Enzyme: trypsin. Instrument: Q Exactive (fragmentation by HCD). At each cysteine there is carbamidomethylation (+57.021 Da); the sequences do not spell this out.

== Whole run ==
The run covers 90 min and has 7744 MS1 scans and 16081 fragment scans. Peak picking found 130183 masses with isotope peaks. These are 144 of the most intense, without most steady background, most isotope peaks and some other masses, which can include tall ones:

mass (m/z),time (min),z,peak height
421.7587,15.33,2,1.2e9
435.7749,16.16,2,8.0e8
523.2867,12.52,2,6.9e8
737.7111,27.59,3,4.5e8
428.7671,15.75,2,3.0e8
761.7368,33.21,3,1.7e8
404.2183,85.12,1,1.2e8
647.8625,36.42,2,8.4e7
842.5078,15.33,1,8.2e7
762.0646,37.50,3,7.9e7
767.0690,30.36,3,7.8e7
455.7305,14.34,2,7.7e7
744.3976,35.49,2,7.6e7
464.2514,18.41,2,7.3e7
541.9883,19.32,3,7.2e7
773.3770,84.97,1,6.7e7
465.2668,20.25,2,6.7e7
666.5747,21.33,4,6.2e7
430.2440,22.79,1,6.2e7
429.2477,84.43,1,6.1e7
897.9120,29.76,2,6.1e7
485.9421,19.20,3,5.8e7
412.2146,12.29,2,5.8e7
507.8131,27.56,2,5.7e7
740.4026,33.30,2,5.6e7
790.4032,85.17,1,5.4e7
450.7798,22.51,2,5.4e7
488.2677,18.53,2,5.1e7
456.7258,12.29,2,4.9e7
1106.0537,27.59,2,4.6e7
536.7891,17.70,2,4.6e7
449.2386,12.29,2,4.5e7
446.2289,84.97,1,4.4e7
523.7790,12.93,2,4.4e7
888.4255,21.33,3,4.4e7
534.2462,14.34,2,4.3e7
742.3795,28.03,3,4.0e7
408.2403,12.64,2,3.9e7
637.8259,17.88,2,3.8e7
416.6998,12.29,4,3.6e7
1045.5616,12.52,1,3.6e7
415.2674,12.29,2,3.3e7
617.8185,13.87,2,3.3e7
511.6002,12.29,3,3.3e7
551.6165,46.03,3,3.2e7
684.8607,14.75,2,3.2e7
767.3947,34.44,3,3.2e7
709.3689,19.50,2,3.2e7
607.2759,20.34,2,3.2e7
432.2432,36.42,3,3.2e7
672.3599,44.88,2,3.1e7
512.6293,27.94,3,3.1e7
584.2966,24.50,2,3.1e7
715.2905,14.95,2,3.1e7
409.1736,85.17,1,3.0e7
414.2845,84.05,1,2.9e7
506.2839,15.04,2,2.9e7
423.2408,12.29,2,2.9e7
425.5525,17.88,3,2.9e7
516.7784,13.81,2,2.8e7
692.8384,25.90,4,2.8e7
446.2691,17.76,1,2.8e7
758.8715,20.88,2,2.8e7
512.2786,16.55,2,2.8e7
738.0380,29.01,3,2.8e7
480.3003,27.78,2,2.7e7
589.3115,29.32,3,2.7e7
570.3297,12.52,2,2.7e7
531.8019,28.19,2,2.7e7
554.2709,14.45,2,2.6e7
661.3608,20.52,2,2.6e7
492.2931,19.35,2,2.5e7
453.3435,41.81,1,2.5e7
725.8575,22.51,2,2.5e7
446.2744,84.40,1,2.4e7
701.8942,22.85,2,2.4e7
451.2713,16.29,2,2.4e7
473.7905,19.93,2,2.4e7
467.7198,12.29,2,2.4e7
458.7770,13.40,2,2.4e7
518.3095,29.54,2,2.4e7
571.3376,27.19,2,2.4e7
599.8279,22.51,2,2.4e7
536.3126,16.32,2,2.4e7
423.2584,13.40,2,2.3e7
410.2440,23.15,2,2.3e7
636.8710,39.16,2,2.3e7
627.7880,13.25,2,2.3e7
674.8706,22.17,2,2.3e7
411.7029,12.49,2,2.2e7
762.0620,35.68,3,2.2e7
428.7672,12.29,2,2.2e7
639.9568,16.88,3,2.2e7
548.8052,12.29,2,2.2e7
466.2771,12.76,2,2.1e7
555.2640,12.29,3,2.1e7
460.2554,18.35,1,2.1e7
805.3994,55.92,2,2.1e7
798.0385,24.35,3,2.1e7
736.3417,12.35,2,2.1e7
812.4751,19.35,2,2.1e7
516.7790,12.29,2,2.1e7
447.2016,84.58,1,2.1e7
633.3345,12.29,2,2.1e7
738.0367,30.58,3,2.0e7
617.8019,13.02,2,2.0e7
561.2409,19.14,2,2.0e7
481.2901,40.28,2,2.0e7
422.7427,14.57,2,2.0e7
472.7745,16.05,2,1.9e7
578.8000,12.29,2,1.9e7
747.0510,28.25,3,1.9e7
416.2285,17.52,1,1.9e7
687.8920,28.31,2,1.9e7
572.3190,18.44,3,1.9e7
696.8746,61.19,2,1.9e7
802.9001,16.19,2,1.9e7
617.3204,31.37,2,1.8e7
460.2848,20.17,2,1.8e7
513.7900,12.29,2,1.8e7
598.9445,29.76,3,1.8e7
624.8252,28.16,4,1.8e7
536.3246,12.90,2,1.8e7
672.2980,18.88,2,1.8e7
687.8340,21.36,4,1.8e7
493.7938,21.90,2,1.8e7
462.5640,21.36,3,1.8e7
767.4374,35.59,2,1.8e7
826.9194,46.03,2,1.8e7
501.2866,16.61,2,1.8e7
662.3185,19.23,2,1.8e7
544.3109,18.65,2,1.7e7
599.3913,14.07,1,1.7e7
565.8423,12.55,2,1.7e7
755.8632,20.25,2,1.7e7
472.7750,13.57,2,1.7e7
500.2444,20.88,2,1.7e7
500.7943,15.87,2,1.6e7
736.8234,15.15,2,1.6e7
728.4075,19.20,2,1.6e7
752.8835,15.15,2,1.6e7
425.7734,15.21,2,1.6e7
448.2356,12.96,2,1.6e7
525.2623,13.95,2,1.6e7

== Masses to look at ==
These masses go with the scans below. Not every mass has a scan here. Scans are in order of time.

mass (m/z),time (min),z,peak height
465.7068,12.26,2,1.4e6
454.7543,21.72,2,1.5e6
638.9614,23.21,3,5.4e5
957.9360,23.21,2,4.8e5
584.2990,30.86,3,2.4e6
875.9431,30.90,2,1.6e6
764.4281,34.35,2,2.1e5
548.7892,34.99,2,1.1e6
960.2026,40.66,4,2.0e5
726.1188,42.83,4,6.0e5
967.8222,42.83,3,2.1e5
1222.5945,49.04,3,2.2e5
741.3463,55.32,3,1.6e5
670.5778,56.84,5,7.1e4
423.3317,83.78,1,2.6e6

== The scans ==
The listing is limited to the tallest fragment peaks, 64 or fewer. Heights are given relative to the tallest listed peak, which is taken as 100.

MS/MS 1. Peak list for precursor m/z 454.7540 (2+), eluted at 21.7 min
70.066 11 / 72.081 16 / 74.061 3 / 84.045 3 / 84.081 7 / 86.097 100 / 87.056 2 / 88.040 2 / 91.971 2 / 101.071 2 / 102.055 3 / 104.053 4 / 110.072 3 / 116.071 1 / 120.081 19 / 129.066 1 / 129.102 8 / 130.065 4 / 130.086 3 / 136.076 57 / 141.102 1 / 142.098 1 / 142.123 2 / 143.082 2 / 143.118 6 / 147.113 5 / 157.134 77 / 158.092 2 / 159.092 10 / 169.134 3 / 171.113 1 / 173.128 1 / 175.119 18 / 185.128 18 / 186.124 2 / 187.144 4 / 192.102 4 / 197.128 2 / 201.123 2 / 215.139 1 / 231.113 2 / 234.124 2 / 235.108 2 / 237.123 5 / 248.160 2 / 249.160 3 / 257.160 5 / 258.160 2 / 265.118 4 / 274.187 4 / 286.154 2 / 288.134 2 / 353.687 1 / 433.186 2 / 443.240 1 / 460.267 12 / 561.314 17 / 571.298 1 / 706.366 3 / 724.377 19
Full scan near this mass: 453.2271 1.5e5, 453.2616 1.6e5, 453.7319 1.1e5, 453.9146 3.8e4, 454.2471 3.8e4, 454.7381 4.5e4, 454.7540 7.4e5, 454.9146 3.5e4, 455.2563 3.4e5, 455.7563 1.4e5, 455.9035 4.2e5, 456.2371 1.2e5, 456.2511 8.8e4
Assigned peaks: imm L/I 86.097, a2 157.134, imm Y 136.076, y5 724.377, y1 175.119, b2 185.128, y4 561.314, imm V 72.081, y3 460.267, imm W 159.092, int. YT-CO 237.123, y2-NH3 257.160, y2 274.187, int. YT 265.118, y5-H2O 706.366, imm T 74.061, int. WV 286.154, int. TW 288.134, y1-NH3 158.092, int. WV-CO 258.160, y3-NH3 443.240, y5-H2O^2 353.687
Interpretation: ALYTWVR
Match probability: 0.85
Lower-ranked matches: none

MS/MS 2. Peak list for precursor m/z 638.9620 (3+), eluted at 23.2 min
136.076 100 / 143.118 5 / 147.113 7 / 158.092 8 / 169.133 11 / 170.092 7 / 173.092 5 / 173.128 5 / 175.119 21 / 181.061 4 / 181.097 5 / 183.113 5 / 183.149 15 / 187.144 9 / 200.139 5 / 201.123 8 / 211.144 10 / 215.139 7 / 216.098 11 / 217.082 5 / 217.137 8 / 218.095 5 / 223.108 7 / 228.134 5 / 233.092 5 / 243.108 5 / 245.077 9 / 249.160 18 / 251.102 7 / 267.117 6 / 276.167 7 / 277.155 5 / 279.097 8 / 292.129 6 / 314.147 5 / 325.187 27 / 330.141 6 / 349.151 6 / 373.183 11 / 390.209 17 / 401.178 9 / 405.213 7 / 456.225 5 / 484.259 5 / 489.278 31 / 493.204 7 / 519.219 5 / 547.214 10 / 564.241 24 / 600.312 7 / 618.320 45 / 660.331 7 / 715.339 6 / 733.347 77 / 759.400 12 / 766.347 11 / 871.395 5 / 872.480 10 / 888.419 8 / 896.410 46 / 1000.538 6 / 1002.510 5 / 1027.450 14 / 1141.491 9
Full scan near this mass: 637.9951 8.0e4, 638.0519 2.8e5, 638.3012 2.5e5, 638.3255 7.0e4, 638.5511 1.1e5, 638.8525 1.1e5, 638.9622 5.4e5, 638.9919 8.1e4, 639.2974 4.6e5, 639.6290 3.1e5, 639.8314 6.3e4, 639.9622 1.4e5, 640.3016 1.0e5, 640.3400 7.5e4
Assigned peaks: imm Y 136.076, y6 733.347, y7 896.410, y5 618.320, y4 489.278, int. PLN 325.187, b5 564.241, y1 175.119, y3 390.209, int. PL-CO 183.149, y8 1027.450, y3-NH3 373.183, int. SQ 216.098, int. PL 211.144, b5-NH3 547.214, int. SQNA 401.178, y9 1141.491, int. DE 245.077, b8 888.419, int. YD 279.097, y1-NH3 158.092, b2 251.102, y2 276.167, b4 493.204, y5-H2O 600.312, a2 223.108, y6-H2O 715.339, int. SQN 330.141, int. PLNM 456.225, int. DE-CO 217.082, int. LN-CO 200.139, b8-NH3 871.395, b2-H2O 233.092, int. QNA 314.147, int. QN 243.108, int. LN 228.134
Interpretation: YSQNAPLNMYDEVNTR
Match probability: 0.99
Lower-ranked matches: none

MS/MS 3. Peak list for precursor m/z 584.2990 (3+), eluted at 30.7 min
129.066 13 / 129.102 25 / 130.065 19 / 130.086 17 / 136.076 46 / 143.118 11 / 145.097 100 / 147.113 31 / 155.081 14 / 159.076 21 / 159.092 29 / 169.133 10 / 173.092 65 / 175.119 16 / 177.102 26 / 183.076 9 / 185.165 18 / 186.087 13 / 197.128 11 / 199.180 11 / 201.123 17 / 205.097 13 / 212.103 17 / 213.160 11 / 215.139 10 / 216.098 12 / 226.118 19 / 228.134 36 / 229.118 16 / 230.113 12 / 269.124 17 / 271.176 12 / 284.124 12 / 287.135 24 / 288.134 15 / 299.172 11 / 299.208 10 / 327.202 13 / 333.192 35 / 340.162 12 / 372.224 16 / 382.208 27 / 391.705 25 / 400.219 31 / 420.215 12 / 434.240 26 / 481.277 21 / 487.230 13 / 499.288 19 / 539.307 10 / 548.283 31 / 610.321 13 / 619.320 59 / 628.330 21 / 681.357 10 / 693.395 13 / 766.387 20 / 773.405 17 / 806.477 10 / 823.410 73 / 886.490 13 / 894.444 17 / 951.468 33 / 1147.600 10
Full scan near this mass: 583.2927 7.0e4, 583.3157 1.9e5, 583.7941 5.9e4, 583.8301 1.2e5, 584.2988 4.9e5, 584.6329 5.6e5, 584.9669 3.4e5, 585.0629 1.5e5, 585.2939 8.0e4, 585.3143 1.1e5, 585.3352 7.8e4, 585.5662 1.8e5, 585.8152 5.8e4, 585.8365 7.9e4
Assigned peaks: a2 145.097, y7 823.410, b2 173.092, y5 619.320, int. GGL 228.134, y2 333.192, y9 951.468, b5 400.219, y4 548.283, y1 147.113, imm W 159.092, b5-H2O 382.208, int. GF-CO 177.102, y3 434.240, y1-H2O 129.102, b4 287.135, b6-H2O 481.277, b7 628.330, int. TG 159.076, y6 766.387, b6 499.288, int. LV-CO 185.165, b4-H2O 269.124, y1-NH3 130.086, int. VE-CO 201.123, y8 894.444, b3-H2O 212.103, a5 372.224, int. VE 229.118, int. TW 288.134, b2-H2O 155.081, int. GGLV 327.202, int. AN 186.087, b7-H2O 610.321, int. GF 205.097, int. AG 129.066, int. NT 216.098, b3 230.113, int. AGGL 299.172, int. LV 213.160, b8-H2O 681.357
Interpretation: TAGGLVEATGAGFANTWK
Match probability: 0.99
Lower-ranked matches: none

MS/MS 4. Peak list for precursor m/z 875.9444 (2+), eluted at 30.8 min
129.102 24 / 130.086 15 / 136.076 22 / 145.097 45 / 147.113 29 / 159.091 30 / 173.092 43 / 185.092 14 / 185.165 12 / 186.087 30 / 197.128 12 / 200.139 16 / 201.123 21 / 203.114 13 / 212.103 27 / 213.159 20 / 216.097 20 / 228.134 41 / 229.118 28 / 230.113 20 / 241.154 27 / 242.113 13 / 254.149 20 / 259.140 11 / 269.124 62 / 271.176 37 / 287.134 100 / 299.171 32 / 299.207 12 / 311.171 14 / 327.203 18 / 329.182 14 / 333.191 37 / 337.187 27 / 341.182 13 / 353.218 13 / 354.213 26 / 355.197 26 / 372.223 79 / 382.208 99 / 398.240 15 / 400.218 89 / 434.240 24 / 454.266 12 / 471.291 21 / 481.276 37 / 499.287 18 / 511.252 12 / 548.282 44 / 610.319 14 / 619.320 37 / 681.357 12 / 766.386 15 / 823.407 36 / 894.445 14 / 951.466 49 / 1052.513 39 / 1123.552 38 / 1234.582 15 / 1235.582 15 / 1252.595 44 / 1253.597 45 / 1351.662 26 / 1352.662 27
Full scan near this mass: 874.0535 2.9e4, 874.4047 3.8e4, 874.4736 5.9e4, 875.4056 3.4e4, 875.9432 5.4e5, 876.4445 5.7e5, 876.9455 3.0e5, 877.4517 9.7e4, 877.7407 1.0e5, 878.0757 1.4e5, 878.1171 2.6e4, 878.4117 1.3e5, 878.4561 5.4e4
Same neutral mass as scan 3, in a different charge state and at about the same time. The peaks in common include scan 3's y2, y3, y4, y5, y6, y7, y8 and y9.
Assigned peaks: b4 287.134, b5-H2O 382.208, b5 400.218, a5 372.223, b4-H2O 269.124, y9 951.466, a2 145.097, y12 13C 1253.597, y12 1252.595, y4 548.282, b2 173.092, int. GGL 228.134, y10 1052.513, y11 1123.552, b6-H2O 481.276, y5 619.320, y2 333.191, y7 823.407, int. AGGL 299.171, imm W 159.091, int. AN 186.087, y1 147.113, int. VE 229.118, b3-H2O 212.103, y13 13C 1352.662, y13 1351.662, y1-H2O 129.102, y3 434.240, int. VE-CO 201.123, a6 471.291, int. NT 216.097, b3 230.113, int. LV 213.159, b6 499.287, int. GGLV 327.203, y1-NH3 130.086, y6 766.386, y12-H2O 13C 1235.582, y12-H2O 1234.582, y8 894.445, b7-H2O 610.319, int. LV-CO 185.165, b8-H2O 681.357, a4 259.140
Interpretation: TAGGLVEATGAGFANTWK
Match probability: 0.99
Lower-ranked matches: none

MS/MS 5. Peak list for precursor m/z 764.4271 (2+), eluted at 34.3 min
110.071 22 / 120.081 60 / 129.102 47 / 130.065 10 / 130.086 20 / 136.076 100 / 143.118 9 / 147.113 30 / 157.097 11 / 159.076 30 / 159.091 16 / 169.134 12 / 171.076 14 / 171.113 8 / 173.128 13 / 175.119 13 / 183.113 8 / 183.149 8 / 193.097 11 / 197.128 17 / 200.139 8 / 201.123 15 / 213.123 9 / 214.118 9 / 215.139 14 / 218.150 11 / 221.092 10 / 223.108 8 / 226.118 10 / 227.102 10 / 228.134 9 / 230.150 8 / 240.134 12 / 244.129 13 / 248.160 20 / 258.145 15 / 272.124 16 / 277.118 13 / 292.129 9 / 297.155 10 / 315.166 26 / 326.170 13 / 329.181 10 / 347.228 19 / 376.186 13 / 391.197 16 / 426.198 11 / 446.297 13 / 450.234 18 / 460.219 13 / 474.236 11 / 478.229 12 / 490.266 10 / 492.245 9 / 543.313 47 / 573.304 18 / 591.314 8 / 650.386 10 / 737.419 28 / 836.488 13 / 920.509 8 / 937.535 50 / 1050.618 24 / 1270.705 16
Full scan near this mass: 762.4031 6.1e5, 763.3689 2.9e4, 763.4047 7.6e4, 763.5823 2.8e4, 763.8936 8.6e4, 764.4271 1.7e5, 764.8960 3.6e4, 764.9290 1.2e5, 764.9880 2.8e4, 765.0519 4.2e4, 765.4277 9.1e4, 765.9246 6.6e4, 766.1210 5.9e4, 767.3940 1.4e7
Assigned peaks: imm Y 136.076, imm F 120.081, y9 937.535, y1-H2O 129.102, b2 159.076, y1 147.113, y7 737.419, b4 315.166, y10 1050.618, y1-NH3 130.086, y2 248.160, y3 347.228, a5 450.234, b6-H2O 573.304, int. IT-H2O 197.128, int. VSGF 391.197, y12 1270.705, int. TV 201.123, b3 258.145, int. IT 215.139, y8 836.488, int. VSG 244.129, int. TV-CO 173.128, y4 446.297, b5-H2O 460.219, b3-H2O 240.134, b5 478.229, int. GY-CO 193.097, int. GV 157.097, b4-H2O 297.155, int. GY 221.092, int. VSG-H2O 226.118, y6 650.386, int. SGF 292.129, int. GVG 214.118, b6 591.314, int. TV-H2O 183.113, y9-NH3 920.509, a3 230.150
Interpretation: TGVGYITVSGFVVTK
Match probability: 0.99
Lower-ranked matches: none

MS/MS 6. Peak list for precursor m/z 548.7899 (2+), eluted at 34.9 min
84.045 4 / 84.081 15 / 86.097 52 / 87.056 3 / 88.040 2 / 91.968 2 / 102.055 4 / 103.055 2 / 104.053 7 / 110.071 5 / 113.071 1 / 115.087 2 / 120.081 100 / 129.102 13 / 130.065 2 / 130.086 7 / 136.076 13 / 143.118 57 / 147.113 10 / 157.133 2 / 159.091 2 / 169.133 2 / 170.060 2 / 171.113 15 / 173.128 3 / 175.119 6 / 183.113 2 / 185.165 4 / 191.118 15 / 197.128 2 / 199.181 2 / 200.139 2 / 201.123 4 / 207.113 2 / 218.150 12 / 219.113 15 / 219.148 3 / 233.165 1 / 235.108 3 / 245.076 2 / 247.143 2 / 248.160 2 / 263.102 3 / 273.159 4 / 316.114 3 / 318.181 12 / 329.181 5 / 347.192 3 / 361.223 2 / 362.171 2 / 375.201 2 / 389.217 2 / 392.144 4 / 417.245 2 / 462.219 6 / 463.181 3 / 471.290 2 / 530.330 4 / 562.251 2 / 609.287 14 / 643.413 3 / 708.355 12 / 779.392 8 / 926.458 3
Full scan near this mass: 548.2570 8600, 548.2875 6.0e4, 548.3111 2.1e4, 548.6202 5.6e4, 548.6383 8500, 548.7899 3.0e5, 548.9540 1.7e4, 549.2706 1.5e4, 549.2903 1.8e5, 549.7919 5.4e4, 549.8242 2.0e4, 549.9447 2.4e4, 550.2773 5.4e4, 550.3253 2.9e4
Assigned peaks: imm F 120.081, a2 143.118, imm L/I 86.097, b2 171.113, int. FA-CO 191.118, int. FA 219.113, imm K-NH3 84.081, y5 609.287, y1-H2O 129.102, b3 318.181, y6 708.355, y2 218.150, y1 147.113, y7 779.392, y1-NH3 130.086, y4 462.219, y3-H2O 329.181, int. FDE 392.144, imm E 102.055, imm E-H2O 84.045, y2-NH3 201.123, int. FD 263.102, int. VF-CO 219.148, y3 347.192, int. FDEA 463.181, y8 926.458, int. DEA 316.114, int. FD-CO 235.108, int. DE 245.076, b4 389.217, y2-H2O 200.139, int. VFD 362.171, imm D 88.040, a4 361.223, int. VF 247.143
Interpretation: GIFAVFDEAK
Match probability: 0.99
Lower-ranked matches: none

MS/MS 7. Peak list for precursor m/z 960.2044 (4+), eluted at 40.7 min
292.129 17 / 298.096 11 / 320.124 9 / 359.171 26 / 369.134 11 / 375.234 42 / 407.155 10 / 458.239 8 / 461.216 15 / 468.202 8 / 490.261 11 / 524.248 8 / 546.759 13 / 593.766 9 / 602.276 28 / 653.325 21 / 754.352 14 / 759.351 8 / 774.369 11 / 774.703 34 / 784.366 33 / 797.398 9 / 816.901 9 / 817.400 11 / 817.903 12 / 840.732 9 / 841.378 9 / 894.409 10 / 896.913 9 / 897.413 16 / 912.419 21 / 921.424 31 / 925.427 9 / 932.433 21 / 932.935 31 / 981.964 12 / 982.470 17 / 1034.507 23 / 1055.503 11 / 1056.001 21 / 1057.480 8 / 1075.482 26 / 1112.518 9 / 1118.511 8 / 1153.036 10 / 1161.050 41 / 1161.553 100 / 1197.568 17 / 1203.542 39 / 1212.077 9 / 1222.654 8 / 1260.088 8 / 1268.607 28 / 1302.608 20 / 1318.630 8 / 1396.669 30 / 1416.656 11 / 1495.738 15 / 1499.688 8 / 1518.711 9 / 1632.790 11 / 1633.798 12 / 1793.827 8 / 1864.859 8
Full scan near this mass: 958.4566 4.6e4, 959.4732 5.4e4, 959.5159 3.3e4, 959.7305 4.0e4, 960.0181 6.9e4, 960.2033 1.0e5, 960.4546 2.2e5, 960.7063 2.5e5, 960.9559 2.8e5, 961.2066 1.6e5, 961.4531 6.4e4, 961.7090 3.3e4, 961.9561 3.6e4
Assigned peaks: y19^2 13C 1161.553, y3 375.234, y19^2 1161.050, b11 1203.542, y6 784.366, y7 921.424, y15^2 13C 932.935, y11 1396.669, y10 1268.607, b11^2 602.276, int. PNF 359.171, b10 1075.482, y8 1034.507, b9 912.419, y5 653.325, y17^2 13C 1056.001, y15^2 932.433, b12 1302.608, y9 1197.568, y16^2 13C 982.470, a3 292.129, y14^2 13C 897.413, y12 1495.738, y7^2 461.216, b7 754.352, y13 13C 1633.798, y13^2 13C2 817.903, y16^2 981.964, int. CH 298.096, b13 1416.656, y17^2 1055.503, y19^3 774.369, int. ACH 369.134, y4 490.261, y13^2 13C 817.400, y13 1632.790, b4 407.155, b9-H2O 894.409, y14^2 896.913, b3 320.124, y18^2 1112.518, b8 841.378, y13^2 816.901, b11-NH3^2 593.766, b27-H2O^2 1518.711, y21-NH3^2 1260.088, int. PNFV 458.239, b14-H2O 1499.688, int. VACH 468.202, b14^2 759.351, b10-H2O 1057.480
Interpretation: FGDSPIHSAYQVNTPNFVACHVQAYLHMYDVTR
Match probability: 0.99
Lower-ranked matches: none

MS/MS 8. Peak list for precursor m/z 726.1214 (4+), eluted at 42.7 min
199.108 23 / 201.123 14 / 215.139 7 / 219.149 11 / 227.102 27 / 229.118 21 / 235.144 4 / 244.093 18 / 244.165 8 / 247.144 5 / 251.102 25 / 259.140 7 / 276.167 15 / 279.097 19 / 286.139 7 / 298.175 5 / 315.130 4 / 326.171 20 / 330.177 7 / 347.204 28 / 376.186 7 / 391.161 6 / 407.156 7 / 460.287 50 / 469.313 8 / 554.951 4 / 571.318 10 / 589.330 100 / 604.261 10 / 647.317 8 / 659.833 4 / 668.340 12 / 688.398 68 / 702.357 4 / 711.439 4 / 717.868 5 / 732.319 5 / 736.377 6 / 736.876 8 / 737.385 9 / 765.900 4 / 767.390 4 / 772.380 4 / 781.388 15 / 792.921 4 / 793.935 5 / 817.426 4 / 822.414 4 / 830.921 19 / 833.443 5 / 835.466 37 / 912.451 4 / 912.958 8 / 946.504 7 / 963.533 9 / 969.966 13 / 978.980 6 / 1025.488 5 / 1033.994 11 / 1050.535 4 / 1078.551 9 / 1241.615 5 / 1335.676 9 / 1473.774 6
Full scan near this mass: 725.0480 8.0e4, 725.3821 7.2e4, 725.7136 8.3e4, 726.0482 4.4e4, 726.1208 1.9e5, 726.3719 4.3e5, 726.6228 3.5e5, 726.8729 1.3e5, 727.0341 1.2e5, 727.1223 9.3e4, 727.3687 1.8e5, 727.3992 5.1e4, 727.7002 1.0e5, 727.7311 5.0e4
Assigned peaks: y5 589.330, y6 688.398, y4 460.287, y7 835.466, y3 347.204, int. PE 227.102, int. YD-CO 251.102, b2 199.108, int. EV 229.118, int. PEV 326.171, b15^2 830.921, int. YD 279.097, int. DQ 244.093, b14^2 781.388, y2 276.167, int. IS 201.123, b17^2 969.966, b12^2 668.340, b18^2 1033.994, int. FV-CO 219.149, int. PEVYD 604.261, y5-H2O 571.318, y9 1078.551, b12 1335.676, y8 963.533, b16^2 13C 912.958, int. FVE 376.186, y8-NH3 946.504, y2-NH3 259.140, b3 286.139, int. YDQ 407.156, y3-NH3 330.177, int. DQF 391.161, y10 1241.615, int. SPI 298.175, int. FV 247.144, b18-NH3^2 1025.488, b8 833.443, int. PEVYDQ 732.319, b15-NH3^2 822.414, b16^2 912.451, b7-H2O 702.357, b12-NH3^2 659.833, b14-H2O^2 772.380
Interpretation: TPSPISHLKDQMPEVYDQFVEIATR
Match probability: 0.99
Lower-ranked matches: none

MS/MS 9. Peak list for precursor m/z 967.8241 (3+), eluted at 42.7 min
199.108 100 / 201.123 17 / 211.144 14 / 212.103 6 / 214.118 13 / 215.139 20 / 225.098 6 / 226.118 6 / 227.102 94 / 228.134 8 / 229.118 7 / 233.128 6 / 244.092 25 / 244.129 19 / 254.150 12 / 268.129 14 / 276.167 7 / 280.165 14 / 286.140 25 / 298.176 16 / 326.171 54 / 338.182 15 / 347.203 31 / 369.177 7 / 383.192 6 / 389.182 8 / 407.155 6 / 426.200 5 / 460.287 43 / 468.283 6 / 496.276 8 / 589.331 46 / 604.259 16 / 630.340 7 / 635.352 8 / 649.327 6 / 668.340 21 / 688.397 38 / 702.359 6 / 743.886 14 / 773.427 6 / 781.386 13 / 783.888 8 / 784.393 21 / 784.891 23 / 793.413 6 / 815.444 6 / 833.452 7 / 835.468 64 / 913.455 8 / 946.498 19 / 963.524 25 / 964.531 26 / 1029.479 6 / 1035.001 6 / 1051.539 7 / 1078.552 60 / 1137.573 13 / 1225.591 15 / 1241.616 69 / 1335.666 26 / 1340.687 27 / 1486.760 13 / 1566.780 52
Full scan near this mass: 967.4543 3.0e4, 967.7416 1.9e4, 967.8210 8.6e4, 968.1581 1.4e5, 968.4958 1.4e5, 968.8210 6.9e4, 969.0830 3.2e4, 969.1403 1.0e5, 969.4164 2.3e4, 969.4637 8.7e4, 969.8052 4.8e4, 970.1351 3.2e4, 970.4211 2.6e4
Same neutral mass as scan 8, in a different charge state and at about the same time. The peaks in common include scan 8's y3, y4, y5, y6, y7, y8, y9 and y10.
Assigned peaks: b2 199.108, int. PE 227.102, y10 1241.616, y7 835.468, y9 1078.552, int. PEV 326.171, y13 1566.780, y5 589.331, y4 460.287, y6 688.397, y3 347.203, y11 1340.687, y8 13C 964.531, b12 1335.666, b3 286.140, y8 963.524, int. DQ 244.092, b12^2 668.340, int. KD 244.129, y8-NH3 946.498, int. IS 201.123, int. PEVYD 604.259, int. SPI 298.176, int. ISH 338.182, int. PI 211.144, b3-H2O 268.129, int. SPI-H2O 280.165, b14^2 781.386, y13^2 783.888, b5 496.276, int. EV 229.118, b8 833.452, y2 276.167, b4 383.192, int. SH 225.098, int. YDQ 407.155, b8-H2O 815.444, y17^2 1035.001, b7-H2O 702.359, a5 468.283
Interpretation: TPSPISHLKDQMPEVYDQFVEIATR
Match probability: 0.99
Lower-ranked matches: none

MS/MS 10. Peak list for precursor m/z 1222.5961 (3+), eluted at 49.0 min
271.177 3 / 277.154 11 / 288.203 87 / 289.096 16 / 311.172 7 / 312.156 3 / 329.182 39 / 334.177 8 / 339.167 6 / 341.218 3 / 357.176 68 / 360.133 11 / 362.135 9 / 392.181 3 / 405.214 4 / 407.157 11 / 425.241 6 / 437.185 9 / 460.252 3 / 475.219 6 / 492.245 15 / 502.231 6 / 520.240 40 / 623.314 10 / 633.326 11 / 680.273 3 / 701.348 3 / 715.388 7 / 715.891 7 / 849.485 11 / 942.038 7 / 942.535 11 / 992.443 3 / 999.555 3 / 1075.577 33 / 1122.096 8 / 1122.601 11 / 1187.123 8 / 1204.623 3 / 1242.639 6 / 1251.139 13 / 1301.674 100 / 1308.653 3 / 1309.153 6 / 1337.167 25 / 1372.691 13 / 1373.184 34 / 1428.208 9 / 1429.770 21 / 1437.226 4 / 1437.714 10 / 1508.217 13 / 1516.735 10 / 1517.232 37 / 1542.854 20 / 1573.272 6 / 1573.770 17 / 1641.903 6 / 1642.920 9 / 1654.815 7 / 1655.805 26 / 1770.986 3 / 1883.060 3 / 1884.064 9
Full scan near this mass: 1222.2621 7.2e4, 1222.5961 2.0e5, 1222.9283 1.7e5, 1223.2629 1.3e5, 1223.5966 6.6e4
Assigned peaks: y11 1301.674, y2 288.203, b4 357.176, b5 520.240, a4 329.182, y27^2 13C 1517.232, y25^2 13C 1373.184, y9 1075.577, y24^2 1337.167, y12 1429.770, y13 1542.854, y28^2 13C 1573.770, int. CQ 289.096, a5 492.245, y22^2 1251.139, y25^2 1372.691, y27-NH3^2 1508.217, y20^2 13C 1122.601, y16^2 13C 942.535, int. IY 277.154, b6 633.326, int. CQA 360.133, y7 849.485, y27^2 1516.735, y5 623.314, int. YIC 437.185, y26-NH3^2 1428.208, y16 13C 1884.064, y14 13C 1642.920, int. GIY 334.177, y20^2 1122.096, y16^2 942.038, y29^2 1654.815, y12^2 13C 715.891, y12^2 715.388, y7^2 425.241, y28^2 1573.272, b4-H2O 339.167, b5-H2O 502.231, y23^2 13C 1309.153, y14 1641.903, y22-NH3^2 1242.639, int. AGIY 405.214, y4 460.252, y16 1883.060, int. LQV 341.218, y23^2 1308.653, y5^2 312.156, y2-NH3 271.177, y10 1204.623, b9 992.443, y17^2 999.555
Interpretation: DAGIYICQAGDEESSADLQVLKPEPELIYGDLR selected as M+1
Match probability: 0.98
Lower-ranked matches: none

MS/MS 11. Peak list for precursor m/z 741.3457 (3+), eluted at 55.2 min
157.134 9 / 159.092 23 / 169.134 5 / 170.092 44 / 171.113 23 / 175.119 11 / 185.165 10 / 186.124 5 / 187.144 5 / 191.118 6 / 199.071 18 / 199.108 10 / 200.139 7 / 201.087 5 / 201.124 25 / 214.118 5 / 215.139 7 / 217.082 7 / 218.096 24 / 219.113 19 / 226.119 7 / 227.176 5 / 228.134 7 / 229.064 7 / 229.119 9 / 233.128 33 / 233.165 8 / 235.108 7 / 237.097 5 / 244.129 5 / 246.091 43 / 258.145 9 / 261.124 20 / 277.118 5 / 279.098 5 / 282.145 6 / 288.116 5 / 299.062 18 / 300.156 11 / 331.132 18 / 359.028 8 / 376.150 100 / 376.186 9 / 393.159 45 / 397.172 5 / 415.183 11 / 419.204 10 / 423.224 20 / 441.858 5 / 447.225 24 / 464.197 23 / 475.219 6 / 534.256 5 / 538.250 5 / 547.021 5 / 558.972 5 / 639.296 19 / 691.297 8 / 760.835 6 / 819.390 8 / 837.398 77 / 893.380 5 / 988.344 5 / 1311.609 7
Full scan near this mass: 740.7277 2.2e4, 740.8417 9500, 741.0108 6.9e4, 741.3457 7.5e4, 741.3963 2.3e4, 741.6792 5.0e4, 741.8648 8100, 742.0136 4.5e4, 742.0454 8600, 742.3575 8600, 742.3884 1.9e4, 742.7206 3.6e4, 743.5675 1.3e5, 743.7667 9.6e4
Assigned peaks: int. PYD 376.150, y7 837.398, b3 393.159, b2 246.091, a2 218.096, int. AFLD 447.225, b4 464.197, y3 423.224, y5 639.296, int. PTTD 415.183, int. LDA 300.156, y7^2 419.204, y2-H2O 258.145, int. FLD 376.186, y7-H2O 819.390, int. PTTDFE 691.297, b2-NH3 229.064, y11 1311.609, int. PYDV 475.219, b8-NH3 893.380, y4 538.250
Interpretation: NMFAFLDAPYDVPTTDFEK selected as M+1
Match probability: 0.90
Lower-ranked matches: none

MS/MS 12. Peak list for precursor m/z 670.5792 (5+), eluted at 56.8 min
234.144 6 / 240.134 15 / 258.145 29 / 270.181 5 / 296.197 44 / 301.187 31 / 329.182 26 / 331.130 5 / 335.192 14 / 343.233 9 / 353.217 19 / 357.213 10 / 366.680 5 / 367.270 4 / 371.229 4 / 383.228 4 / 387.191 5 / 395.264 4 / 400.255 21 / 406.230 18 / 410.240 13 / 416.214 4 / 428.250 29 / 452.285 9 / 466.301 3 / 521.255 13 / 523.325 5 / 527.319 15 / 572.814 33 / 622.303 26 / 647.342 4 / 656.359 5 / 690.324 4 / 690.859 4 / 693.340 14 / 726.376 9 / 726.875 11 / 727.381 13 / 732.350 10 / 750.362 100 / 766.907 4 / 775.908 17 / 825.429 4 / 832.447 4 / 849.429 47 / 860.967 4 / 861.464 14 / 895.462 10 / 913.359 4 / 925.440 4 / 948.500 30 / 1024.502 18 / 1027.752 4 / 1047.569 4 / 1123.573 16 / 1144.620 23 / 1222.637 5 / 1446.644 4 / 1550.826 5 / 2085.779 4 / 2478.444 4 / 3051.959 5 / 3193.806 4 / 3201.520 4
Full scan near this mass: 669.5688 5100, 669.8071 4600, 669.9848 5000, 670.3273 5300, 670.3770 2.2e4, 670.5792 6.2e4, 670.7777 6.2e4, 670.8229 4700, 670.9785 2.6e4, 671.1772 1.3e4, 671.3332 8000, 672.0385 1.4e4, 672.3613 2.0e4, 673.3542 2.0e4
Assigned peaks: no assignments
Interpretation: not identified

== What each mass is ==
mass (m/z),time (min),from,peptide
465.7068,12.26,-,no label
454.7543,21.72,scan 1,ALYTWVR
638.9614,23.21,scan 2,YSQNAPLNMYDEVNTR
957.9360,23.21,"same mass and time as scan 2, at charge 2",YSQNAPLNMYDEVNTR
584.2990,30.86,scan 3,TAGGLVEATGAGFANTWK
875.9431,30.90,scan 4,TAGGLVEATGAGFANTWK
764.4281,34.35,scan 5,TGVGYITVSGFVVTK
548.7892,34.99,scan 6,GIFAVFDEAK
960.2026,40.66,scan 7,FGDSPIHSAYQVNTPNFVACHVQAYLHMYDVTR
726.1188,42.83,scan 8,TPSPISHLKDQMPEVYDQFVEIATR
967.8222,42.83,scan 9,TPSPISHLKDQMPEVYDQFVEIATR
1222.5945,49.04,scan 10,DAGIYICQAGDEESSADLQVLKPEPELIYGDLR selected as M+1
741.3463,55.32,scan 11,NMFAFLDAPYDVPTTDFEK selected as M+1
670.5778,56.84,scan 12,no label
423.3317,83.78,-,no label